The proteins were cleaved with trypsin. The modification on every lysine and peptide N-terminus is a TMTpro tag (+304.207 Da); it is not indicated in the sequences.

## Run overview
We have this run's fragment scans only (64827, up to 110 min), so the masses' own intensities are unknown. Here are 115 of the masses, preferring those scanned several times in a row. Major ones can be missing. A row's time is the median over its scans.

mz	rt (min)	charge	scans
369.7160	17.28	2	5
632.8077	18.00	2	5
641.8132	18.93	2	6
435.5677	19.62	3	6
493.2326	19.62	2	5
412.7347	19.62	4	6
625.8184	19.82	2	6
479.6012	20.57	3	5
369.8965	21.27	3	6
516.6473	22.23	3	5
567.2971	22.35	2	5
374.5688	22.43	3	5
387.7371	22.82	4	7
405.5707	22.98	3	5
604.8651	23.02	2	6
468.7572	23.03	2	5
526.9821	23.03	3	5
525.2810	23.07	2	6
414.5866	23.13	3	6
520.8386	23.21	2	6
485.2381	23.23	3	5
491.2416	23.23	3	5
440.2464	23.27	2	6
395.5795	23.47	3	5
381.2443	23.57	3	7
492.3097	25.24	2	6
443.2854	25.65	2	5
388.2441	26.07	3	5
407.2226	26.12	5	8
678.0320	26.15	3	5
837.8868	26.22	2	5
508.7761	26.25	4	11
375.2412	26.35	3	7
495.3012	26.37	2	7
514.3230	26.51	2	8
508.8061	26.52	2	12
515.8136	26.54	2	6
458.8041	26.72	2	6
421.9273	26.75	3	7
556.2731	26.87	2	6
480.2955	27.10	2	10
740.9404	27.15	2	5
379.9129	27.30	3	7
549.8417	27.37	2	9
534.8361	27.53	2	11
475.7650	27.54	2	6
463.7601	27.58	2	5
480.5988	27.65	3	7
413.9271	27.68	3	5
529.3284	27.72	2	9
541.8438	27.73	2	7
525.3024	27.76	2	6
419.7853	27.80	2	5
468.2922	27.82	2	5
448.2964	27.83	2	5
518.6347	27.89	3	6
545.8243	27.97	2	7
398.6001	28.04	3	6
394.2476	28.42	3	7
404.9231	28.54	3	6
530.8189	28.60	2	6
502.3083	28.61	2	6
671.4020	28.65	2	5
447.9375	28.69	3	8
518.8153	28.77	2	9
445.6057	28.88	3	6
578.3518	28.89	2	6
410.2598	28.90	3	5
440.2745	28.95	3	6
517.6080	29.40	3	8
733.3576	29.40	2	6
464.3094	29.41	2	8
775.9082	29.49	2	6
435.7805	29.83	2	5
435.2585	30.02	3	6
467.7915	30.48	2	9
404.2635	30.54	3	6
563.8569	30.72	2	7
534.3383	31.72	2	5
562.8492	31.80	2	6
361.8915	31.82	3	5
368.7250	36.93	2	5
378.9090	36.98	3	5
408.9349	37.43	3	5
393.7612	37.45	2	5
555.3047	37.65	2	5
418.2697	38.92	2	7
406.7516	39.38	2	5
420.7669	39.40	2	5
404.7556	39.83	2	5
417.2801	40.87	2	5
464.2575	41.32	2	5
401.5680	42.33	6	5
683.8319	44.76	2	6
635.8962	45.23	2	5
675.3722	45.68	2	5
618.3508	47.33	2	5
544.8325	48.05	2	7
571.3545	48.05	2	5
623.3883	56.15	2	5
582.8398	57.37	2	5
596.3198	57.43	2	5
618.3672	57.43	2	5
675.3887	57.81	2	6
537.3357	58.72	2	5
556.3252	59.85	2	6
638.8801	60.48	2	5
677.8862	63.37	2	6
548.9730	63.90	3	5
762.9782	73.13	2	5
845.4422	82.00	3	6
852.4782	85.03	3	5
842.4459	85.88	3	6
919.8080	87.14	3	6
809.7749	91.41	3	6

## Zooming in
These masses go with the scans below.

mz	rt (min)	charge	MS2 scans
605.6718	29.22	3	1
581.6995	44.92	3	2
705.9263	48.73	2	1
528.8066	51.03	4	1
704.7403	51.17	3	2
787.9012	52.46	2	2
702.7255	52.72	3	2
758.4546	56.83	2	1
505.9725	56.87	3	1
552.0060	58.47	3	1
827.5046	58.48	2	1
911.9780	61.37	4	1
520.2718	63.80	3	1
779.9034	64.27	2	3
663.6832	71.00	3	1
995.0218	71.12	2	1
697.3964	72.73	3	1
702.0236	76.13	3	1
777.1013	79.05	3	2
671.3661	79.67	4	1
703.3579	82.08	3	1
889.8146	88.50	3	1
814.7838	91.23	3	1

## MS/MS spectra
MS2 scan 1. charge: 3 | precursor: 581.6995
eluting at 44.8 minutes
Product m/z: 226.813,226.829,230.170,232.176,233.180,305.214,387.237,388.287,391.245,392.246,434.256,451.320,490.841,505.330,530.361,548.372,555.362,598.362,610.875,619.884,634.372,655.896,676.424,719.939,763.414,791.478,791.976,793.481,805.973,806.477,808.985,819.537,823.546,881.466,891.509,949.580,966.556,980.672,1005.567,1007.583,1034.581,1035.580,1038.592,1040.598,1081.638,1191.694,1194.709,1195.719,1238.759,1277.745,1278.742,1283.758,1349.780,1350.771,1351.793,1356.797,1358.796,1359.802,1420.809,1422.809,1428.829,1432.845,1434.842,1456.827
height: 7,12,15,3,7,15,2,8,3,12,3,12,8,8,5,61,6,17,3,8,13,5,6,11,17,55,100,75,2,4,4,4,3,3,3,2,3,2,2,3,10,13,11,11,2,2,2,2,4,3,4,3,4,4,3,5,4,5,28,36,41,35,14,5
Interpreted peaks:
* 451.320 = y1
* 548.372 = y2
* 980.672 = y3
* 490.841 = y3^2
* 555.362 = y4^2
* 1238.759 = y5
* 619.884 = y5^2
* 676.424 = y6^2
* 392.246 = b1
* 505.330 = b2
* 634.372 = b3
* 763.414 = b4
* 1195.719 = b5
* 598.362 = b5^2
* 530.361 = y2-H2O
* 610.875 = y5-H2O^2
* 305.214 = tag ion
First choice: SIEEKPK (about even); else SLEEKPK (about even)
The I/L forms fit the peaks equally well.

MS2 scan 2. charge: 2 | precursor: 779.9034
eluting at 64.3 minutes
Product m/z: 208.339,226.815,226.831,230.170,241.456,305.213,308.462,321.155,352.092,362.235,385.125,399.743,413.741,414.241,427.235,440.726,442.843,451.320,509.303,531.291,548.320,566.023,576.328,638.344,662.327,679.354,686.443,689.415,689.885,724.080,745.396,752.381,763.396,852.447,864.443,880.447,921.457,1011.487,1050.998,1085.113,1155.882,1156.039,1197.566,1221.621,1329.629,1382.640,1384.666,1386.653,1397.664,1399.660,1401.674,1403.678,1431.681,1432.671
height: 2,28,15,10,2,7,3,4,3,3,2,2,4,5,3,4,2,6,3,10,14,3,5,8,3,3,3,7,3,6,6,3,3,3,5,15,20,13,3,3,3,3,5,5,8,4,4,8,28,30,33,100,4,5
Interpreted peaks:
* 548.320 = y4
* 679.354 = y5
* 864.443 = y7
* 921.457 = y8
* 1197.566 = y10
* 362.235 = b1
* 509.303 = b2
* 638.344 = b3
* 752.381 = b5
* 880.447 = b6
* 1011.487 = b7
* 1221.621 = b9
* 321.155 = y2-NH3
* 531.291 = y4-NH3
* 662.327 = y5-NH3
* 852.447 = a6
* 305.213 = tag ion
First choice: GFEGGQMPLYR (almost certain)

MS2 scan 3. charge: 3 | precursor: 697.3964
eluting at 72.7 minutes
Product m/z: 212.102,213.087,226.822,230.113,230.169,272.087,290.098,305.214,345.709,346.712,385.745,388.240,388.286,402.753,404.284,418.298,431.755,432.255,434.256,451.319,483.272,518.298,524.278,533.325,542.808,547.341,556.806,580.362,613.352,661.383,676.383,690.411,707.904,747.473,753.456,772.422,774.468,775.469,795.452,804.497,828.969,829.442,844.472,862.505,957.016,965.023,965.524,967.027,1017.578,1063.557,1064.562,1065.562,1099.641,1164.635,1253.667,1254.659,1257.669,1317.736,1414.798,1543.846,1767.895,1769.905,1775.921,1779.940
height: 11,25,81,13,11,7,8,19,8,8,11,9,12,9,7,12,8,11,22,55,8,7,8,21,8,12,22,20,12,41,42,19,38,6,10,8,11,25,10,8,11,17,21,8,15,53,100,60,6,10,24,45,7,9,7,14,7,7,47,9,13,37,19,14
Interpreted peaks:
* 451.319 = y1
* 385.745 = y3^2
* 1099.641 = y6
* 1317.736 = y8
* 1414.798 = y9
* 707.904 = y9^2
* 1543.846 = y10
* 772.422 = y10^2
* 828.969 = y11^2
* 434.256 = b1
* 547.341 = b2
* 676.383 = b3
* 844.472 = b5
* 753.456 = y3-NH3
* 305.214 = tag ion
First choice: ELEPAFLSEYRK (almost certain)

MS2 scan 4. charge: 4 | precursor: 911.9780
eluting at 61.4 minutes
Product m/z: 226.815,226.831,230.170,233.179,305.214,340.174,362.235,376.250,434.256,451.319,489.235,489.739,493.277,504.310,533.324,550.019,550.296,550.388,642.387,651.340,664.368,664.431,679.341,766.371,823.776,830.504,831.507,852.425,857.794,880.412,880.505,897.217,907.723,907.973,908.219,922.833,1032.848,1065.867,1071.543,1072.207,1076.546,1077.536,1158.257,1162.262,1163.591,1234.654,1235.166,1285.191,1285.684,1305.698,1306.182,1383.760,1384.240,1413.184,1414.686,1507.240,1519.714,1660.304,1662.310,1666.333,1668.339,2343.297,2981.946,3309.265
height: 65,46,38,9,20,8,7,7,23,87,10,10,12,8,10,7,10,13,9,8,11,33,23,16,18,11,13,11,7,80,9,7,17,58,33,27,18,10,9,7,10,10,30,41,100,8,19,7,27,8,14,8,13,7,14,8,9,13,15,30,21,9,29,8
Interpreted peaks: -
First choice: unassigned

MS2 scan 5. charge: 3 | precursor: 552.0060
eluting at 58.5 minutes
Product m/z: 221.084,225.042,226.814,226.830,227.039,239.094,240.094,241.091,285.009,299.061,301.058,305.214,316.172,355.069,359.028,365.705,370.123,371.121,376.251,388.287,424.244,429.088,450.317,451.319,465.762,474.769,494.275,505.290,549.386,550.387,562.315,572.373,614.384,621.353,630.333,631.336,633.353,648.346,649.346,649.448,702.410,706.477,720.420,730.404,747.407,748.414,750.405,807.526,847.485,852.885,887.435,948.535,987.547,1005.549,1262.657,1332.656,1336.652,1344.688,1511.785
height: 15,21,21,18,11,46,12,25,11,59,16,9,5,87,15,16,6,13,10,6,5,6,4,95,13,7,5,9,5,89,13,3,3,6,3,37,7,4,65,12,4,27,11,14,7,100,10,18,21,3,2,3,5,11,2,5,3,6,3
Interpreted peaks:
* 451.319 = y1
* 550.387 = y2
* 706.477 = y4
* 807.526 = y5
* 376.251 = b1
* 505.290 = b2
* 562.315 = b3
* 649.346 = b4
* 748.414 = b5
* 847.485 = b6
* 948.535 = b7
* 1005.549 = b8
* 631.336 = b4-H2O
* 730.404 = b5-H2O
* 987.547 = b8-H2O
* 621.353 = a4
* 720.420 = a5
* 305.214 = tag ion
First choice: AEGSVVTGVVK (almost certain)

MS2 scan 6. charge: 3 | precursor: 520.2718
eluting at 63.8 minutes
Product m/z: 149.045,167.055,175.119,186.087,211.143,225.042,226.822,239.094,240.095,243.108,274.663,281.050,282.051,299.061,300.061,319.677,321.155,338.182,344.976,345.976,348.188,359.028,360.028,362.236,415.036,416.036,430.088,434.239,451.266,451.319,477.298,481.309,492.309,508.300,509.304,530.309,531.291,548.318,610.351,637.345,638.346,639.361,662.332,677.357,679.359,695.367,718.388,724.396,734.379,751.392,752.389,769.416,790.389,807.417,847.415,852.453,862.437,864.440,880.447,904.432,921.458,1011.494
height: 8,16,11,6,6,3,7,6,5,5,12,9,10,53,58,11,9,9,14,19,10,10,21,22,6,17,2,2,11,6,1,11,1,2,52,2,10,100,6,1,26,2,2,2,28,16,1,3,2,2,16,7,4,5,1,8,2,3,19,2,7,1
The same neutral mass as scan 2, at another charge and at about the same time. The peaks in common include that scan's b3, b5, b6, b7, y4, y5, y7 and y8.
Interpreted peaks:
* 175.119 = y1
* 338.182 = y2
* 451.266 = y3
* 548.318 = y4
* 274.663 = y4^2
* 679.359 = y5
* 807.417 = y6
* 864.440 = y7
* 921.458 = y8
* 362.236 = b1
* 509.304 = b2
* 638.346 = b3
* 695.367 = b4
* 752.389 = b5
* 880.447 = b6
* 1011.494 = b7
* 321.155 = y2-NH3
* 434.239 = y3-NH3
* 530.309 = y4-H2O
* 531.291 = y4-NH3
* 662.332 = y5-NH3
* 790.389 = y6-NH3
* 847.415 = y7-NH3
* 904.432 = y8-NH3
* 677.357 = b4-H2O
* 734.379 = b5-H2O
* 862.437 = b6-H2O
* 481.309 = a2
* 610.351 = a3
* 724.396 = a5
* 852.453 = a6
* 186.087 = internal-GQ
* 211.143 = internal-PL
* 243.108 = internal-GGQ
First choice: GFEGGQMPLYR (almost certain)

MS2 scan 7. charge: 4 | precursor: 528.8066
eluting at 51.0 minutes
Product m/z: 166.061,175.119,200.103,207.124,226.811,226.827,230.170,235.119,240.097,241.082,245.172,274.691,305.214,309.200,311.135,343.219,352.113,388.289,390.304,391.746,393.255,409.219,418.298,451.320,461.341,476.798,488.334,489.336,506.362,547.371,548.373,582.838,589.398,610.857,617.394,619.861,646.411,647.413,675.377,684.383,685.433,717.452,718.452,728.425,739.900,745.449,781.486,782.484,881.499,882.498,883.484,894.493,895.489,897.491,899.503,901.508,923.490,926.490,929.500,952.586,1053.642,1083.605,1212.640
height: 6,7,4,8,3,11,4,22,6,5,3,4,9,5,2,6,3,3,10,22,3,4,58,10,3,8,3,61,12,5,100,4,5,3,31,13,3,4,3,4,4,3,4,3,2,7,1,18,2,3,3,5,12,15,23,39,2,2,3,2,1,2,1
Interpreted peaks:
* 451.320 = y1
* 548.373 = y2
* 274.691 = y2^2
* 685.433 = y3
* 343.219 = y3^2
* 782.484 = y4
* 391.746 = y4^2
* 952.586 = y6
* 476.798 = y6^2
* 1053.642 = y7
* 619.861 = y9^2
* 684.383 = y10^2
* 418.298 = b1
* 489.336 = b2
* 617.394 = b3
* 745.449 = b4
* 582.838 = y8-NH3^2
* 610.857 = y9-H2O^2
* 675.377 = y10-H2O^2
* 739.900 = y11-NH3^2
* 728.425 = b4-NH3
* 390.304 = a1
* 461.341 = a2
* 589.398 = a3
* 200.103 = internal-AQ
* 207.124 = internal-PH-CO
* 235.119 = internal-PH
* 305.214 = tag ion
First choice: LAQQEGQTGLPHPK (almost certain)

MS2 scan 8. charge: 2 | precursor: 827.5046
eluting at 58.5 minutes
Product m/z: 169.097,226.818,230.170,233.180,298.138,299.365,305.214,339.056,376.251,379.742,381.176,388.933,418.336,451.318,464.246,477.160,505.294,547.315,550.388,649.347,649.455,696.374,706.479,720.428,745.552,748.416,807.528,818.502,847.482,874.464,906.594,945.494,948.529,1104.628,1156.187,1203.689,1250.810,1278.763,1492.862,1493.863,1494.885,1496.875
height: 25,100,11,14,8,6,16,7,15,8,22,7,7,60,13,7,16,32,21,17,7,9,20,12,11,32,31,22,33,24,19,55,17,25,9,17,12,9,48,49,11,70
The same neutral mass as scan 5, in a different charge state and at about the same time. The peaks in common include that scan's b4, b5, b6, b7, y1, y2, y4 and y5.
Interpreted peaks:
* 451.318 = y1
* 550.388 = y2
* 649.455 = y3
* 706.479 = y4
* 807.528 = y5
* 906.594 = y6
* 1278.763 = y10
* 376.251 = b1
* 505.294 = b2
* 649.347 = b4
* 748.416 = b5
* 847.482 = b6
* 948.529 = b7
* 1104.628 = b9
* 1203.689 = b10
* 818.502 = precursor-H2O^2
* 305.214 = tag ion
First choice: AEGSVVTGVVK (almost certain)

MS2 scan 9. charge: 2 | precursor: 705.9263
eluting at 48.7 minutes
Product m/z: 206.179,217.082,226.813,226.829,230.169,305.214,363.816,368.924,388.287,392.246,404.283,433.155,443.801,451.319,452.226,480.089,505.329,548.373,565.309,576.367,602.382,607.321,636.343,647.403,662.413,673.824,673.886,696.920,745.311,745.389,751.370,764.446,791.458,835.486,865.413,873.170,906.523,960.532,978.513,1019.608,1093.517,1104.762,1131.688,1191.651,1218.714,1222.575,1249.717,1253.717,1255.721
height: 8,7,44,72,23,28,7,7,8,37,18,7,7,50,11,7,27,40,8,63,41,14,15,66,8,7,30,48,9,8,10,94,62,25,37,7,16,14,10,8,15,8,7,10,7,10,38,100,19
Interpreted peaks:
* 451.319 = y1
* 764.446 = y4
* 835.486 = y5
* 906.523 = y6
* 1019.608 = y7
* 392.246 = b1
* 505.329 = b2
* 576.367 = b3
* 647.403 = b4
* 960.532 = b7
* 548.373 = a3
* 696.920 = precursor-H2O^2
* 305.214 = tag ion
First choice: SLAAPTDK (almost certain)

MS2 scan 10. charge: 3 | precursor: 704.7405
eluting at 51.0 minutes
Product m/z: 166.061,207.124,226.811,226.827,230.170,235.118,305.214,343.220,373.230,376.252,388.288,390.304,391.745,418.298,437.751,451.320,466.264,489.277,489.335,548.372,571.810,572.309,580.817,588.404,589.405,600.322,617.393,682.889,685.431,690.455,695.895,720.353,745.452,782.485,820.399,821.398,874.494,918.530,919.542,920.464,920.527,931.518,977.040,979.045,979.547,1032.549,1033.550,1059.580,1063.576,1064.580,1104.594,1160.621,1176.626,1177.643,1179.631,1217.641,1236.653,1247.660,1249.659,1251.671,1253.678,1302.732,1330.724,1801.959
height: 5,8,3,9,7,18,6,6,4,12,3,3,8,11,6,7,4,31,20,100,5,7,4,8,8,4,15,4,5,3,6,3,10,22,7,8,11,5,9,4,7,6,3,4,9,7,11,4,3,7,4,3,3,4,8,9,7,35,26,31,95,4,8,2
Same neutral mass as scan 7, in a different charge state and at about the same time. The peaks in common include scan 7's b3, b4, y1, y2, y3, y3^2, y4 and y4^2.
Interpreted peaks:
* 451.320 = y1
* 548.372 = y2
* 685.431 = y3
* 343.220 = y3^2
* 782.485 = y4
* 391.745 = y4^2
* 418.298 = b1
* 489.335 = b2
* 617.393 = b3
* 745.452 = b4
* 874.494 = b5
* 931.518 = b6
* 1059.580 = b7
* 1160.621 = b8
* 1217.641 = b9
* 1330.724 = b10
* 390.304 = a1
* 1302.732 = a10
* 305.214 = tag ion
First choice: LAQQEGQTGLPHPK (almost certain)

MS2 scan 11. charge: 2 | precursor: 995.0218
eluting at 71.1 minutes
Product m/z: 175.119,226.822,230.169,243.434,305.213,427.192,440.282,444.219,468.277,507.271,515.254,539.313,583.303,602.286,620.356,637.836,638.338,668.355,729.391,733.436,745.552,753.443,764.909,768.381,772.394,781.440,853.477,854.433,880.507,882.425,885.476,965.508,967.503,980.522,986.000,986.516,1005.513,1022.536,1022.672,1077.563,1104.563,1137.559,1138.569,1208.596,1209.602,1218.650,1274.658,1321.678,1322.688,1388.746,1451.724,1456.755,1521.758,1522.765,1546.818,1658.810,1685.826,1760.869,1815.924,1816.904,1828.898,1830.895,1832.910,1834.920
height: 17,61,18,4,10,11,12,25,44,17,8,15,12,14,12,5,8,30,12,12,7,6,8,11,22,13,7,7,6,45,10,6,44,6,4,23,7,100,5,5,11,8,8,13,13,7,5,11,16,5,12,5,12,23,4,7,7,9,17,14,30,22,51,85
Interpreted peaks:
* 175.119 = y1
* 444.219 = y4
* 515.254 = y5
* 602.286 = y6
* 772.394 = y8
* 885.476 = y9
* 1022.536 = y10
* 1137.559 = y11
* 1208.596 = y12
* 1321.678 = y13
* 1521.758 = y15
* 468.277 = b1
* 539.313 = b2
* 668.355 = b3
* 781.440 = b4
* 967.503 = b6
* 1104.563 = b7
* 1274.658 = b9
* 637.836 = b9^2
* 427.192 = y4-NH3
* 1005.513 = y10-NH3
* 440.282 = a1
* 753.443 = a4
* 305.213 = tag ion
* 1138.569 = y11 isotope
* 1209.602 = y12 isotope
* 1322.688 = y13 isotope
* 1522.765 = y15 isotope
First choice: YAEIADHLGLSAPGDR (almost certain)

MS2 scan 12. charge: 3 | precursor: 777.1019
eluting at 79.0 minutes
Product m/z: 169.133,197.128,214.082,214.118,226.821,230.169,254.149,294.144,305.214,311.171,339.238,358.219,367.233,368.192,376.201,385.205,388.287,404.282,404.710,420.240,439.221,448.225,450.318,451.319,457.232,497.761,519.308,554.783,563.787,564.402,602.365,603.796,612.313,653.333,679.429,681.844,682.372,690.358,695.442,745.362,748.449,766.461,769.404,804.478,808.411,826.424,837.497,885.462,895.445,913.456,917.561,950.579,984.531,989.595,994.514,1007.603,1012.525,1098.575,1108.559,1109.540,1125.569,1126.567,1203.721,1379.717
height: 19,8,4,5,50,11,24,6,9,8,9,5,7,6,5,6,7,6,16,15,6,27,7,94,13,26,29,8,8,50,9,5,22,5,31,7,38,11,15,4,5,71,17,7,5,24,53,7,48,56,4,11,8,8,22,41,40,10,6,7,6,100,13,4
Interpreted peaks:
* 451.319 = y1
* 564.402 = y2
* 679.429 = y3
* 766.461 = y4
* 837.497 = y5
* 950.579 = y6
* 1007.603 = y7
* 1203.721 = y9
* 602.365 = y9^2
* 420.240 = b1
* 519.308 = b2
* 682.372 = b3
* 769.404 = b4
* 826.424 = b5
* 913.456 = b6
* 1012.525 = b7
* 1126.567 = b8
* 1379.717 = b11
* 748.449 = y4-H2O
* 989.595 = y7-H2O
* 808.411 = b5-H2O
* 895.445 = b6-H2O
* 994.514 = b7-H2O
* 1108.559 = b8-H2O
* 1109.540 = b8-NH3
* 885.462 = a6
* 984.531 = a7
* 1098.575 = a8
* 169.133 = internal-PV-CO
* 197.128 = internal-PV
* 214.118 = internal-VN
* 254.149 = internal-PVG
* 311.171 = internal-VNP
* 367.233 = internal-PVGL
* 368.192 = internal-NPVG
* 305.214 = tag ion
First choice: DVYSGSVNPVGLASDIK (almost certain)

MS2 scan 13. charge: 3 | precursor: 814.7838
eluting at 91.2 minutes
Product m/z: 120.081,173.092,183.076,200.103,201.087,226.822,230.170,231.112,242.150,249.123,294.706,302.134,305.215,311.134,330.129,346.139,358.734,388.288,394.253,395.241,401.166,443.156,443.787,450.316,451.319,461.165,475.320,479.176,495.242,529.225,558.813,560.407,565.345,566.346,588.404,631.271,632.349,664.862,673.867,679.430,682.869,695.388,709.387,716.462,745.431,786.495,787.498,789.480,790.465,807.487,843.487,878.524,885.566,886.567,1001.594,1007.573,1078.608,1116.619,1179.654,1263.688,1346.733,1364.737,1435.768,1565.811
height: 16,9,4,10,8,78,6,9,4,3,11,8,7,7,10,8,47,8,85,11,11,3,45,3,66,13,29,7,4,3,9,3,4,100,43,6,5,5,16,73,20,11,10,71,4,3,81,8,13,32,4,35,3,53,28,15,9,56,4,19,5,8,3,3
Interpreted peaks:
* 451.319 = y1
* 566.346 = y2
* 679.430 = y3
* 807.487 = y4
* 878.524 = y5
* 1007.573 = y6
* 1078.608 = y7
* 1179.654 = y8
* 475.320 = b2
* 588.404 = b3
* 716.462 = b4
* 787.498 = b5
* 886.567 = b6
* 1001.594 = b7
* 1116.619 = b8
* 1263.688 = b9
* 1364.737 = b10
* 1435.768 = b11
* 789.480 = y4-H2O
* 790.465 = y4-NH3
* 395.241 = y4-H2O^2
* 1346.733 = b10-H2O
* 560.407 = a3
* 173.092 = internal-TA
* 183.076 = internal-AE-H2O
* 200.103 = internal-QA
* 201.087 = internal-AE
* 231.112 = internal-FT-H2O
* 242.150 = internal-LQ
* 249.123 = internal-FT
* 302.134 = internal-TAE
* 330.129 = internal-VDD
* 401.166 = internal-AVDD
* 479.176 = internal-DDFT
* 120.081 = immonium F
* 305.215 = tag ion
First choice: GLLQAVDDFTAEAQLDK (almost certain)

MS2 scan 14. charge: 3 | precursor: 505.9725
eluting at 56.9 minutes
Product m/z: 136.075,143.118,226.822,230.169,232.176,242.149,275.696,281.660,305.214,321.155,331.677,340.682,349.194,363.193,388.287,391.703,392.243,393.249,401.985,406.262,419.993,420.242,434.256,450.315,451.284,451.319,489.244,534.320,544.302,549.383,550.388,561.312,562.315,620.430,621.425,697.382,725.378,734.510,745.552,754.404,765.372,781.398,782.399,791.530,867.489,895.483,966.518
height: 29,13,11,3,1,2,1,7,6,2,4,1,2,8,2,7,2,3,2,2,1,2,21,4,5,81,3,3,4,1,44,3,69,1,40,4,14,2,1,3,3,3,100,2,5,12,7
Interpreted peaks:
* 451.319 = y1
* 550.388 = y2
* 275.696 = y2^2
* 621.425 = y3
* 734.510 = y4
* 791.530 = y5
* 434.256 = b1
* 562.315 = b2
* 725.378 = b3
* 782.399 = b4
* 895.483 = b5
* 966.518 = b6
* 544.302 = b2-H2O
* 765.372 = b4-NH3
* 406.262 = a1
* 534.320 = a2
* 697.382 = a3
* 754.404 = a4
* 867.489 = a5
* 242.149 = internal-GIA
* 136.075 = immonium Y
* 305.214 = tag ion
First choice: EQYGIAVK (almost certain)

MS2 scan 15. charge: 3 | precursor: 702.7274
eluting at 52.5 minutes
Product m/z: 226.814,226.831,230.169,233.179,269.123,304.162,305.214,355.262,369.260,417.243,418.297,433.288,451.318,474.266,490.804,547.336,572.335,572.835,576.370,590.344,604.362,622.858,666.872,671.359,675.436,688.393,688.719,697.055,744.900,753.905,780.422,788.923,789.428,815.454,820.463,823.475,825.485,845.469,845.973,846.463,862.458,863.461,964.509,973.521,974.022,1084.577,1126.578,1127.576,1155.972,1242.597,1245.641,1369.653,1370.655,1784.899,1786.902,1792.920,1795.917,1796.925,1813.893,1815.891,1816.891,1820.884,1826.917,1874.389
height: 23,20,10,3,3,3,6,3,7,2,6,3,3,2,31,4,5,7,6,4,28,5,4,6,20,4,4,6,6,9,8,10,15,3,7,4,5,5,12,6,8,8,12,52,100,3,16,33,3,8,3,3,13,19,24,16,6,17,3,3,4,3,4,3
Interpreted peaks:
* 304.162 = y2
* 417.243 = y3
* 688.393 = y6
* 862.458 = y8
* 1126.578 = y10
* 1369.653 = y12
* 369.260 = b1^2
* 433.288 = b2^2
* 490.804 = b3^2
* 572.335 = b4^2
* 622.858 = b5^2
* 788.923 = b9^2
* 845.469 = b10^2
* 744.900 = b8-NH3^2
* 697.055 = precursor-NH3^3
* 305.214 = tag ion
* 789.428 = b9^2 isotope
* 863.461 = y8 isotope
First choice: KQDYTSSSALLER (almost certain)

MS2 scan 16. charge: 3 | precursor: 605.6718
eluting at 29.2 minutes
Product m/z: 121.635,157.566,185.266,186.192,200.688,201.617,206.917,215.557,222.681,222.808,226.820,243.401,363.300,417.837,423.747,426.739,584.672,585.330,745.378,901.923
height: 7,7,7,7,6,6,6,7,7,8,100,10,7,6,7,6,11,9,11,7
Interpreted peaks: -
First choice: unknown

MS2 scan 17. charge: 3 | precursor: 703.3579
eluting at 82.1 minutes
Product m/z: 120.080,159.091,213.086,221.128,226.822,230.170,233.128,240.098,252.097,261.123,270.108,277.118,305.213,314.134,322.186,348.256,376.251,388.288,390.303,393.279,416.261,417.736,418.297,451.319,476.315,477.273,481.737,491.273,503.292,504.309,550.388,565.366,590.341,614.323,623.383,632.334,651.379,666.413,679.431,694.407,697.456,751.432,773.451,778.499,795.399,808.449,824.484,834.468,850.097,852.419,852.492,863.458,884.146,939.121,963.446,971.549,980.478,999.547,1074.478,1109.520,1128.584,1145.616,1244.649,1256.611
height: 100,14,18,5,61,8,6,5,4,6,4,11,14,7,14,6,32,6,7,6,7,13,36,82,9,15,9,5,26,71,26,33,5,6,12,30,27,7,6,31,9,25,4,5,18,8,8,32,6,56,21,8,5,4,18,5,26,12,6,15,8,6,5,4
Interpreted peaks:
* 416.261 = y3
* 503.292 = y4
* 632.334 = y5
* 795.399 = y6
* 852.419 = y7
* 980.478 = y8
* 1109.520 = y9
* 418.297 = b1
* 565.366 = b2
* 694.407 = b3
* 751.432 = b4
* 999.547 = b6
* 1128.584 = b7
* 614.323 = y5-H2O
* 963.446 = y8-NH3
* 481.737 = y8-H2O^2
* 834.468 = b5-H2O
* 390.303 = a1
* 666.413 = a3
* 971.549 = a6
* 277.118 = internal-FE
* 120.080 = immonium F
* 305.213 = tag ion
First choice: LFEGTFEQGYESLQR (almost certain)

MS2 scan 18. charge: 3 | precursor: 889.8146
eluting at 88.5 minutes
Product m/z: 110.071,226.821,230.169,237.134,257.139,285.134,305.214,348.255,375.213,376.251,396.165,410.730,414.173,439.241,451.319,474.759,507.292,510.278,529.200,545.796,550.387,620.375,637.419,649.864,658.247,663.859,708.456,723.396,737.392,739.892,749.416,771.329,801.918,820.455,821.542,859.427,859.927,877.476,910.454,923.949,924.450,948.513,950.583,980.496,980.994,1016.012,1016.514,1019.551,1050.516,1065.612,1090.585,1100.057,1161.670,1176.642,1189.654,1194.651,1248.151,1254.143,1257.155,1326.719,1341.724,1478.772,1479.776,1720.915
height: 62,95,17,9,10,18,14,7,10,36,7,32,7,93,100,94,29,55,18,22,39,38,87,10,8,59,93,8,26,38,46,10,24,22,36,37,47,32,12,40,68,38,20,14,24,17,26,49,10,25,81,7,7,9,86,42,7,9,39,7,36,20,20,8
Interpreted peaks:
* 451.319 = y1
* 550.387 = y2
* 637.419 = y3
* 708.456 = y4
* 821.542 = y5
* 950.583 = y6
* 1065.612 = y7
* 1194.651 = y8
* 1341.724 = y9
* 1478.772 = y10
* 739.892 = y10^2
* 376.251 = b1
* 507.292 = b2
* 620.375 = b3
* 749.416 = b4
* 820.455 = b5
* 877.476 = b6
* 948.513 = b7
* 1019.551 = b8
* 1090.585 = b9
* 1189.654 = b10
* 1326.719 = b11
* 663.859 = b11^2
* 737.392 = b12^2
* 801.918 = b13^2
* 859.427 = b14^2
* 923.949 = b15^2
* 980.496 = b16^2
* 1016.012 = b17^2
* 1176.642 = y8-H2O
* 1050.516 = b18-H2O^2
* 1100.057 = b19-H2O^2
* 348.255 = a1
* 237.134 = internal-VH
* 257.139 = internal-HF-CO
* 285.134 = internal-HF
* 396.165 = internal-HFE-H2O
* 414.173 = internal-HFE
* 529.200 = internal-HFED
* 110.071 = immonium H
* 305.214 = tag ion
* 859.927 = b14^2 isotope
* 924.450 = b15^2 isotope
* 980.994 = b16^2 isotope
* 1016.514 = b17^2 isotope
* 1479.776 = y10 isotope
First choice: AMIEAGAAAVHFEDQ[+0.9840]LASVK (almost certain)

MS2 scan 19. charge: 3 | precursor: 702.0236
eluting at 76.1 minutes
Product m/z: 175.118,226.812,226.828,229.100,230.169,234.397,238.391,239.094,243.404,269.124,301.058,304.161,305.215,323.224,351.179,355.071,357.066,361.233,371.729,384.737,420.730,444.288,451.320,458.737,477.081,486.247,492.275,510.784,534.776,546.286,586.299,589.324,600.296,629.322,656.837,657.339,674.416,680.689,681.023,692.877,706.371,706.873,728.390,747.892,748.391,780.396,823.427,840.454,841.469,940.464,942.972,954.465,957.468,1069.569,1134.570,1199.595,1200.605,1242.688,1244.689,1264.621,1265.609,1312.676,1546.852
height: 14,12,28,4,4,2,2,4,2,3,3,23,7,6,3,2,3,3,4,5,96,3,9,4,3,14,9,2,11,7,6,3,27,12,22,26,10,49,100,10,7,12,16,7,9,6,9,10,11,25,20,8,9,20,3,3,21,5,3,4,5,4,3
Interpreted peaks:
* 175.118 = y1
* 304.161 = y2
* 546.286 = y4
* 840.454 = b4
* 420.730 = b4^2
* 486.247 = b5^2
* 534.776 = b6^2
* 1199.595 = b7
* 600.296 = b7^2
* 1312.676 = b8
* 656.837 = b8^2
* 706.371 = b9^2
* 629.322 = y5-CH4SO
* 728.390 = y6-CH4SO
* 1069.569 = y9-CH4SO
* 1200.605 = y10-CH4SO
* 823.427 = b4-NH3
* 954.465 = b5-NH3
* 680.689 = precursor-CH4SO^3
* 305.215 = tag ion
* 657.339 = b8^2 isotope
* 681.023 = precursor-CH4SO^3 isotope
First choice: RYTDMPMLVM[+15.9949]LEER (almost certain)

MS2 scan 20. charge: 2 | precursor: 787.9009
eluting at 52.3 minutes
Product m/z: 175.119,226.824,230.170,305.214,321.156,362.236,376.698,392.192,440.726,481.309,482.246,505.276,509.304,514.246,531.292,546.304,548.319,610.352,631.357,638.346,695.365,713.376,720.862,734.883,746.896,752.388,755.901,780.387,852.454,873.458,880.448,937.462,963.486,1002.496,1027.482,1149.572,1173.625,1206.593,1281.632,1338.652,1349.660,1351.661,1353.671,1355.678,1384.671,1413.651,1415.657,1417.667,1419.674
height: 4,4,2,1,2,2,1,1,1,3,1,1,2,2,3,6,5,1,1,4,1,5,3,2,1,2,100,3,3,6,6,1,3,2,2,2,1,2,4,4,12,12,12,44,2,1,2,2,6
Relative to scan 6, this peptide measures about 15.99 Da heavier. Recurring here: that scan's b1, b2, b3, b4, b5, b6, y1 and y4. Shifted by that mass: that scan's b7 to 1027.482, y8 to 937.462.
Interpreted peaks:
* 175.119 = y1
* 548.319 = y4
* 937.462 = y8
* 362.236 = b1
* 509.304 = b2
* 638.346 = b3
* 695.365 = b4
* 752.388 = b5
* 880.448 = b6
* 1027.482 = b7
* 321.156 = y2-NH3
* 531.292 = y4-NH3
* 631.357 = y5-CH4SO
* 873.458 = y8-CH4SO
* 1002.496 = y9-CH4SO
* 1149.572 = y10-CH4SO
* 963.486 = b7-CH4SO
* 1173.625 = b9-CH4SO
* 481.309 = a2
* 610.352 = a3
* 852.454 = a6
* 755.901 = precursor-CH4SO^2
* 305.214 = tag ion
First choice: GFEGGQM[+15.9949]PLYR (highly likely)

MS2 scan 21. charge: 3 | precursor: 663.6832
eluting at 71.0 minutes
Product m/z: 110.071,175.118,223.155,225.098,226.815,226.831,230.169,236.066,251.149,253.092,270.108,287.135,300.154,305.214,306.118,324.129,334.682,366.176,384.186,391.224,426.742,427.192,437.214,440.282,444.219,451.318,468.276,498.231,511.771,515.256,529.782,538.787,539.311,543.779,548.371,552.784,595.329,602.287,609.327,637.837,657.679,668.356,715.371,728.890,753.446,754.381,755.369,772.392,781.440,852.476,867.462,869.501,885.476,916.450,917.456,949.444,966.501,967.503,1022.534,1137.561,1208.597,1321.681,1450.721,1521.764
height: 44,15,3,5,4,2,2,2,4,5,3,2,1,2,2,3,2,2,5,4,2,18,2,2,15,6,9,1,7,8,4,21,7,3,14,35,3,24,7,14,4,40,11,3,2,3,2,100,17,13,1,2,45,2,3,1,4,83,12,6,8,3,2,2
Same neutral mass as scan 11, in a different charge state and at about the same time. Recurring here: scan 11's y6, y8, y9, y10, y11, y12, y13 and y15.
Interpreted peaks:
* 175.118 = y1
* 444.219 = y4
* 515.256 = y5
* 602.287 = y6
* 715.371 = y7
* 772.392 = y8
* 885.476 = y9
* 1022.534 = y10
* 511.771 = y10^2
* 1137.561 = y11
* 1208.597 = y12
* 1321.681 = y13
* 1450.721 = y14
* 1521.764 = y15
* 468.276 = b1
* 539.311 = b2
* 668.356 = b3
* 781.440 = b4
* 852.476 = b5
* 967.503 = b6
* 552.784 = b7^2
* 609.327 = b8^2
* 637.837 = b9^2
* 427.192 = y4-NH3
* 498.231 = y5-NH3
* 754.381 = y8-H2O
* 755.369 = y8-NH3
* 867.462 = y9-H2O
* 543.779 = b7-H2O^2
* 728.890 = b11-H2O^2
* 440.282 = a1
* 753.446 = a4
* 657.679 = precursor-H2O^3
* 223.155 = internal-HL-CO
* 225.098 = internal-DH-CO
* 251.149 = internal-HL
* 253.092 = internal-DH
* 270.108 = internal-PGD
* 300.154 = internal-IAD
* 324.129 = internal-ADH
* 366.176 = internal-DHL
* 437.214 = internal-IADH
* 110.071 = immonium H
* 305.214 = tag ion
First choice: YAEIADHLGLSAPGDR (almost certain)

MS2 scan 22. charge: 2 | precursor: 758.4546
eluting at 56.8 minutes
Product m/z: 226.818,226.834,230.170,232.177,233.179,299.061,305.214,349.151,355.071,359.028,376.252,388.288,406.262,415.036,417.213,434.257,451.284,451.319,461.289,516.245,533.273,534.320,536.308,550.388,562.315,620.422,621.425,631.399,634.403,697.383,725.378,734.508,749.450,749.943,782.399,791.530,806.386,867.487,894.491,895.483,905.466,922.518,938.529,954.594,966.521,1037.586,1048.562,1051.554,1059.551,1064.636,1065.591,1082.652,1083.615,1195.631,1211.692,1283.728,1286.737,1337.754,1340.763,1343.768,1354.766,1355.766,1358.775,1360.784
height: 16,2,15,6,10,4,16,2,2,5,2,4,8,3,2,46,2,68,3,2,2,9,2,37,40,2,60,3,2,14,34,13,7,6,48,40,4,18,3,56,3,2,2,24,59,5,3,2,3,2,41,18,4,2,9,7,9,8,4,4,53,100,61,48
Same neutral mass as scan 14, in a different charge state and at about the same time. Shared peaks include that scan's b4, b5, b6, y1, y2, y3, y4 and y5.
Interpreted peaks:
* 451.319 = y1
* 550.388 = y2
* 621.425 = y3
* 734.508 = y4
* 791.530 = y5
* 954.594 = y6
* 1082.652 = y7
* 434.257 = b1
* 562.315 = b2
* 725.378 = b3
* 782.399 = b4
* 895.483 = b5
* 966.521 = b6
* 1065.591 = b7
* 1048.562 = b7-NH3
* 406.262 = a1
* 534.320 = a2
* 697.383 = a3
* 867.487 = a5
* 938.529 = a6
* 749.450 = precursor-H2O^2
* 749.943 = precursor-NH3^2
* 349.151 = internal-QYG
* 305.214 = tag ion
First choice: EQYGIAVK (almost certain)

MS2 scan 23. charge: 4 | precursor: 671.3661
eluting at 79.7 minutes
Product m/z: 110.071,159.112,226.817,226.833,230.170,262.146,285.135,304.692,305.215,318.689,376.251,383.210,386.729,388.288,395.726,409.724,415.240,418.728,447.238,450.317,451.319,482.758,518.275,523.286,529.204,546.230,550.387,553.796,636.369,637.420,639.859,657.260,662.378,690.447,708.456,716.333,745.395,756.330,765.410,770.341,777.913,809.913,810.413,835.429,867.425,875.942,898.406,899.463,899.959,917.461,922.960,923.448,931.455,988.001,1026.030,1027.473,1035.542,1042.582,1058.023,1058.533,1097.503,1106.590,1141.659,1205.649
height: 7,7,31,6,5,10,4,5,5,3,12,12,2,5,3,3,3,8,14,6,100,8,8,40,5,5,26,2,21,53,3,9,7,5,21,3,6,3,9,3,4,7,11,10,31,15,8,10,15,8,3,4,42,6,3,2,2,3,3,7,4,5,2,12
Compared with scan 18, the neutral mass is about 15.01 Da heavier. Recurring here: that scan's b1, y1, y2, y3 and y4. Shifted by that mass, divided by the ion's charge: scan 18's b15^2 to 931.455, b16^2 to 988.001.
Interpreted peaks:
* 451.319 = y1
* 550.387 = y2
* 637.420 = y3
* 708.456 = y4
* 376.251 = b1
* 523.286 = b2
* 636.369 = b3
* 765.410 = b4
* 1035.542 = b8
* 1106.590 = b9
* 1205.649 = b10
* 745.395 = b12^2
* 809.913 = b13^2
* 867.425 = b14^2
* 931.455 = b15^2
* 988.001 = b16^2
* 690.447 = y4-H2O
* 1042.582 = b9-CH4SO
* 1058.023 = b18-H2O^2
* 285.135 = internal-HF
* 529.204 = internal-HFED
* 110.071 = immonium H
* 305.215 = tag ion
* 810.413 = b13^2 isotope
First choice: AM[+15.9949]IEAGAAAVHFEDQLASVK (highly likely); else SMIEAGAAAVHFEDQLASVK (less likely)
More than one peptide fits the precursor and some of the fragments.

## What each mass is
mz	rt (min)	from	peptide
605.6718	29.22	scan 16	unknown
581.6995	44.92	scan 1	SIEEKPK (I or L uncertain)
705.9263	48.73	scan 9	SLAAPTDK
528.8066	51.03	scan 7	LAQQEGQTGLPHPK
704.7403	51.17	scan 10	LAQQEGQTGLPHPK
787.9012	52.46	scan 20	GFEGGQM[+15.9949]PLYR
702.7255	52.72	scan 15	KQDYTSSSALLER
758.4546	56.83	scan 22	EQYGIAVK
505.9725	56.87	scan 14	EQYGIAVK
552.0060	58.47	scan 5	AEGSVVTGVVK
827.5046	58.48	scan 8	AEGSVVTGVVK
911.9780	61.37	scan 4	unknown
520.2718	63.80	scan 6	GFEGGQMPLYR
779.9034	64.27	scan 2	GFEGGQMPLYR
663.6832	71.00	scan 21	YAEIADHLGLSAPGDR
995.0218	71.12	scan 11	YAEIADHLGLSAPGDR
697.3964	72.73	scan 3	ELEPAFLSEYRK
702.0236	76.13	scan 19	RYTDMPMLVM[+15.9949]LEER
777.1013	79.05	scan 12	DVYSGSVNPVGLASDIK
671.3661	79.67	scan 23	AM[+15.9949]IEAGAAAVHFEDQLASVK
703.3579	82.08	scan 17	LFEGTFEQGYESLQR
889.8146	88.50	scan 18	AMIEAGAAAVHFEDQ[+0.9840]LASVK
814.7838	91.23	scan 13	GLLQAVDDFTAEAQLDK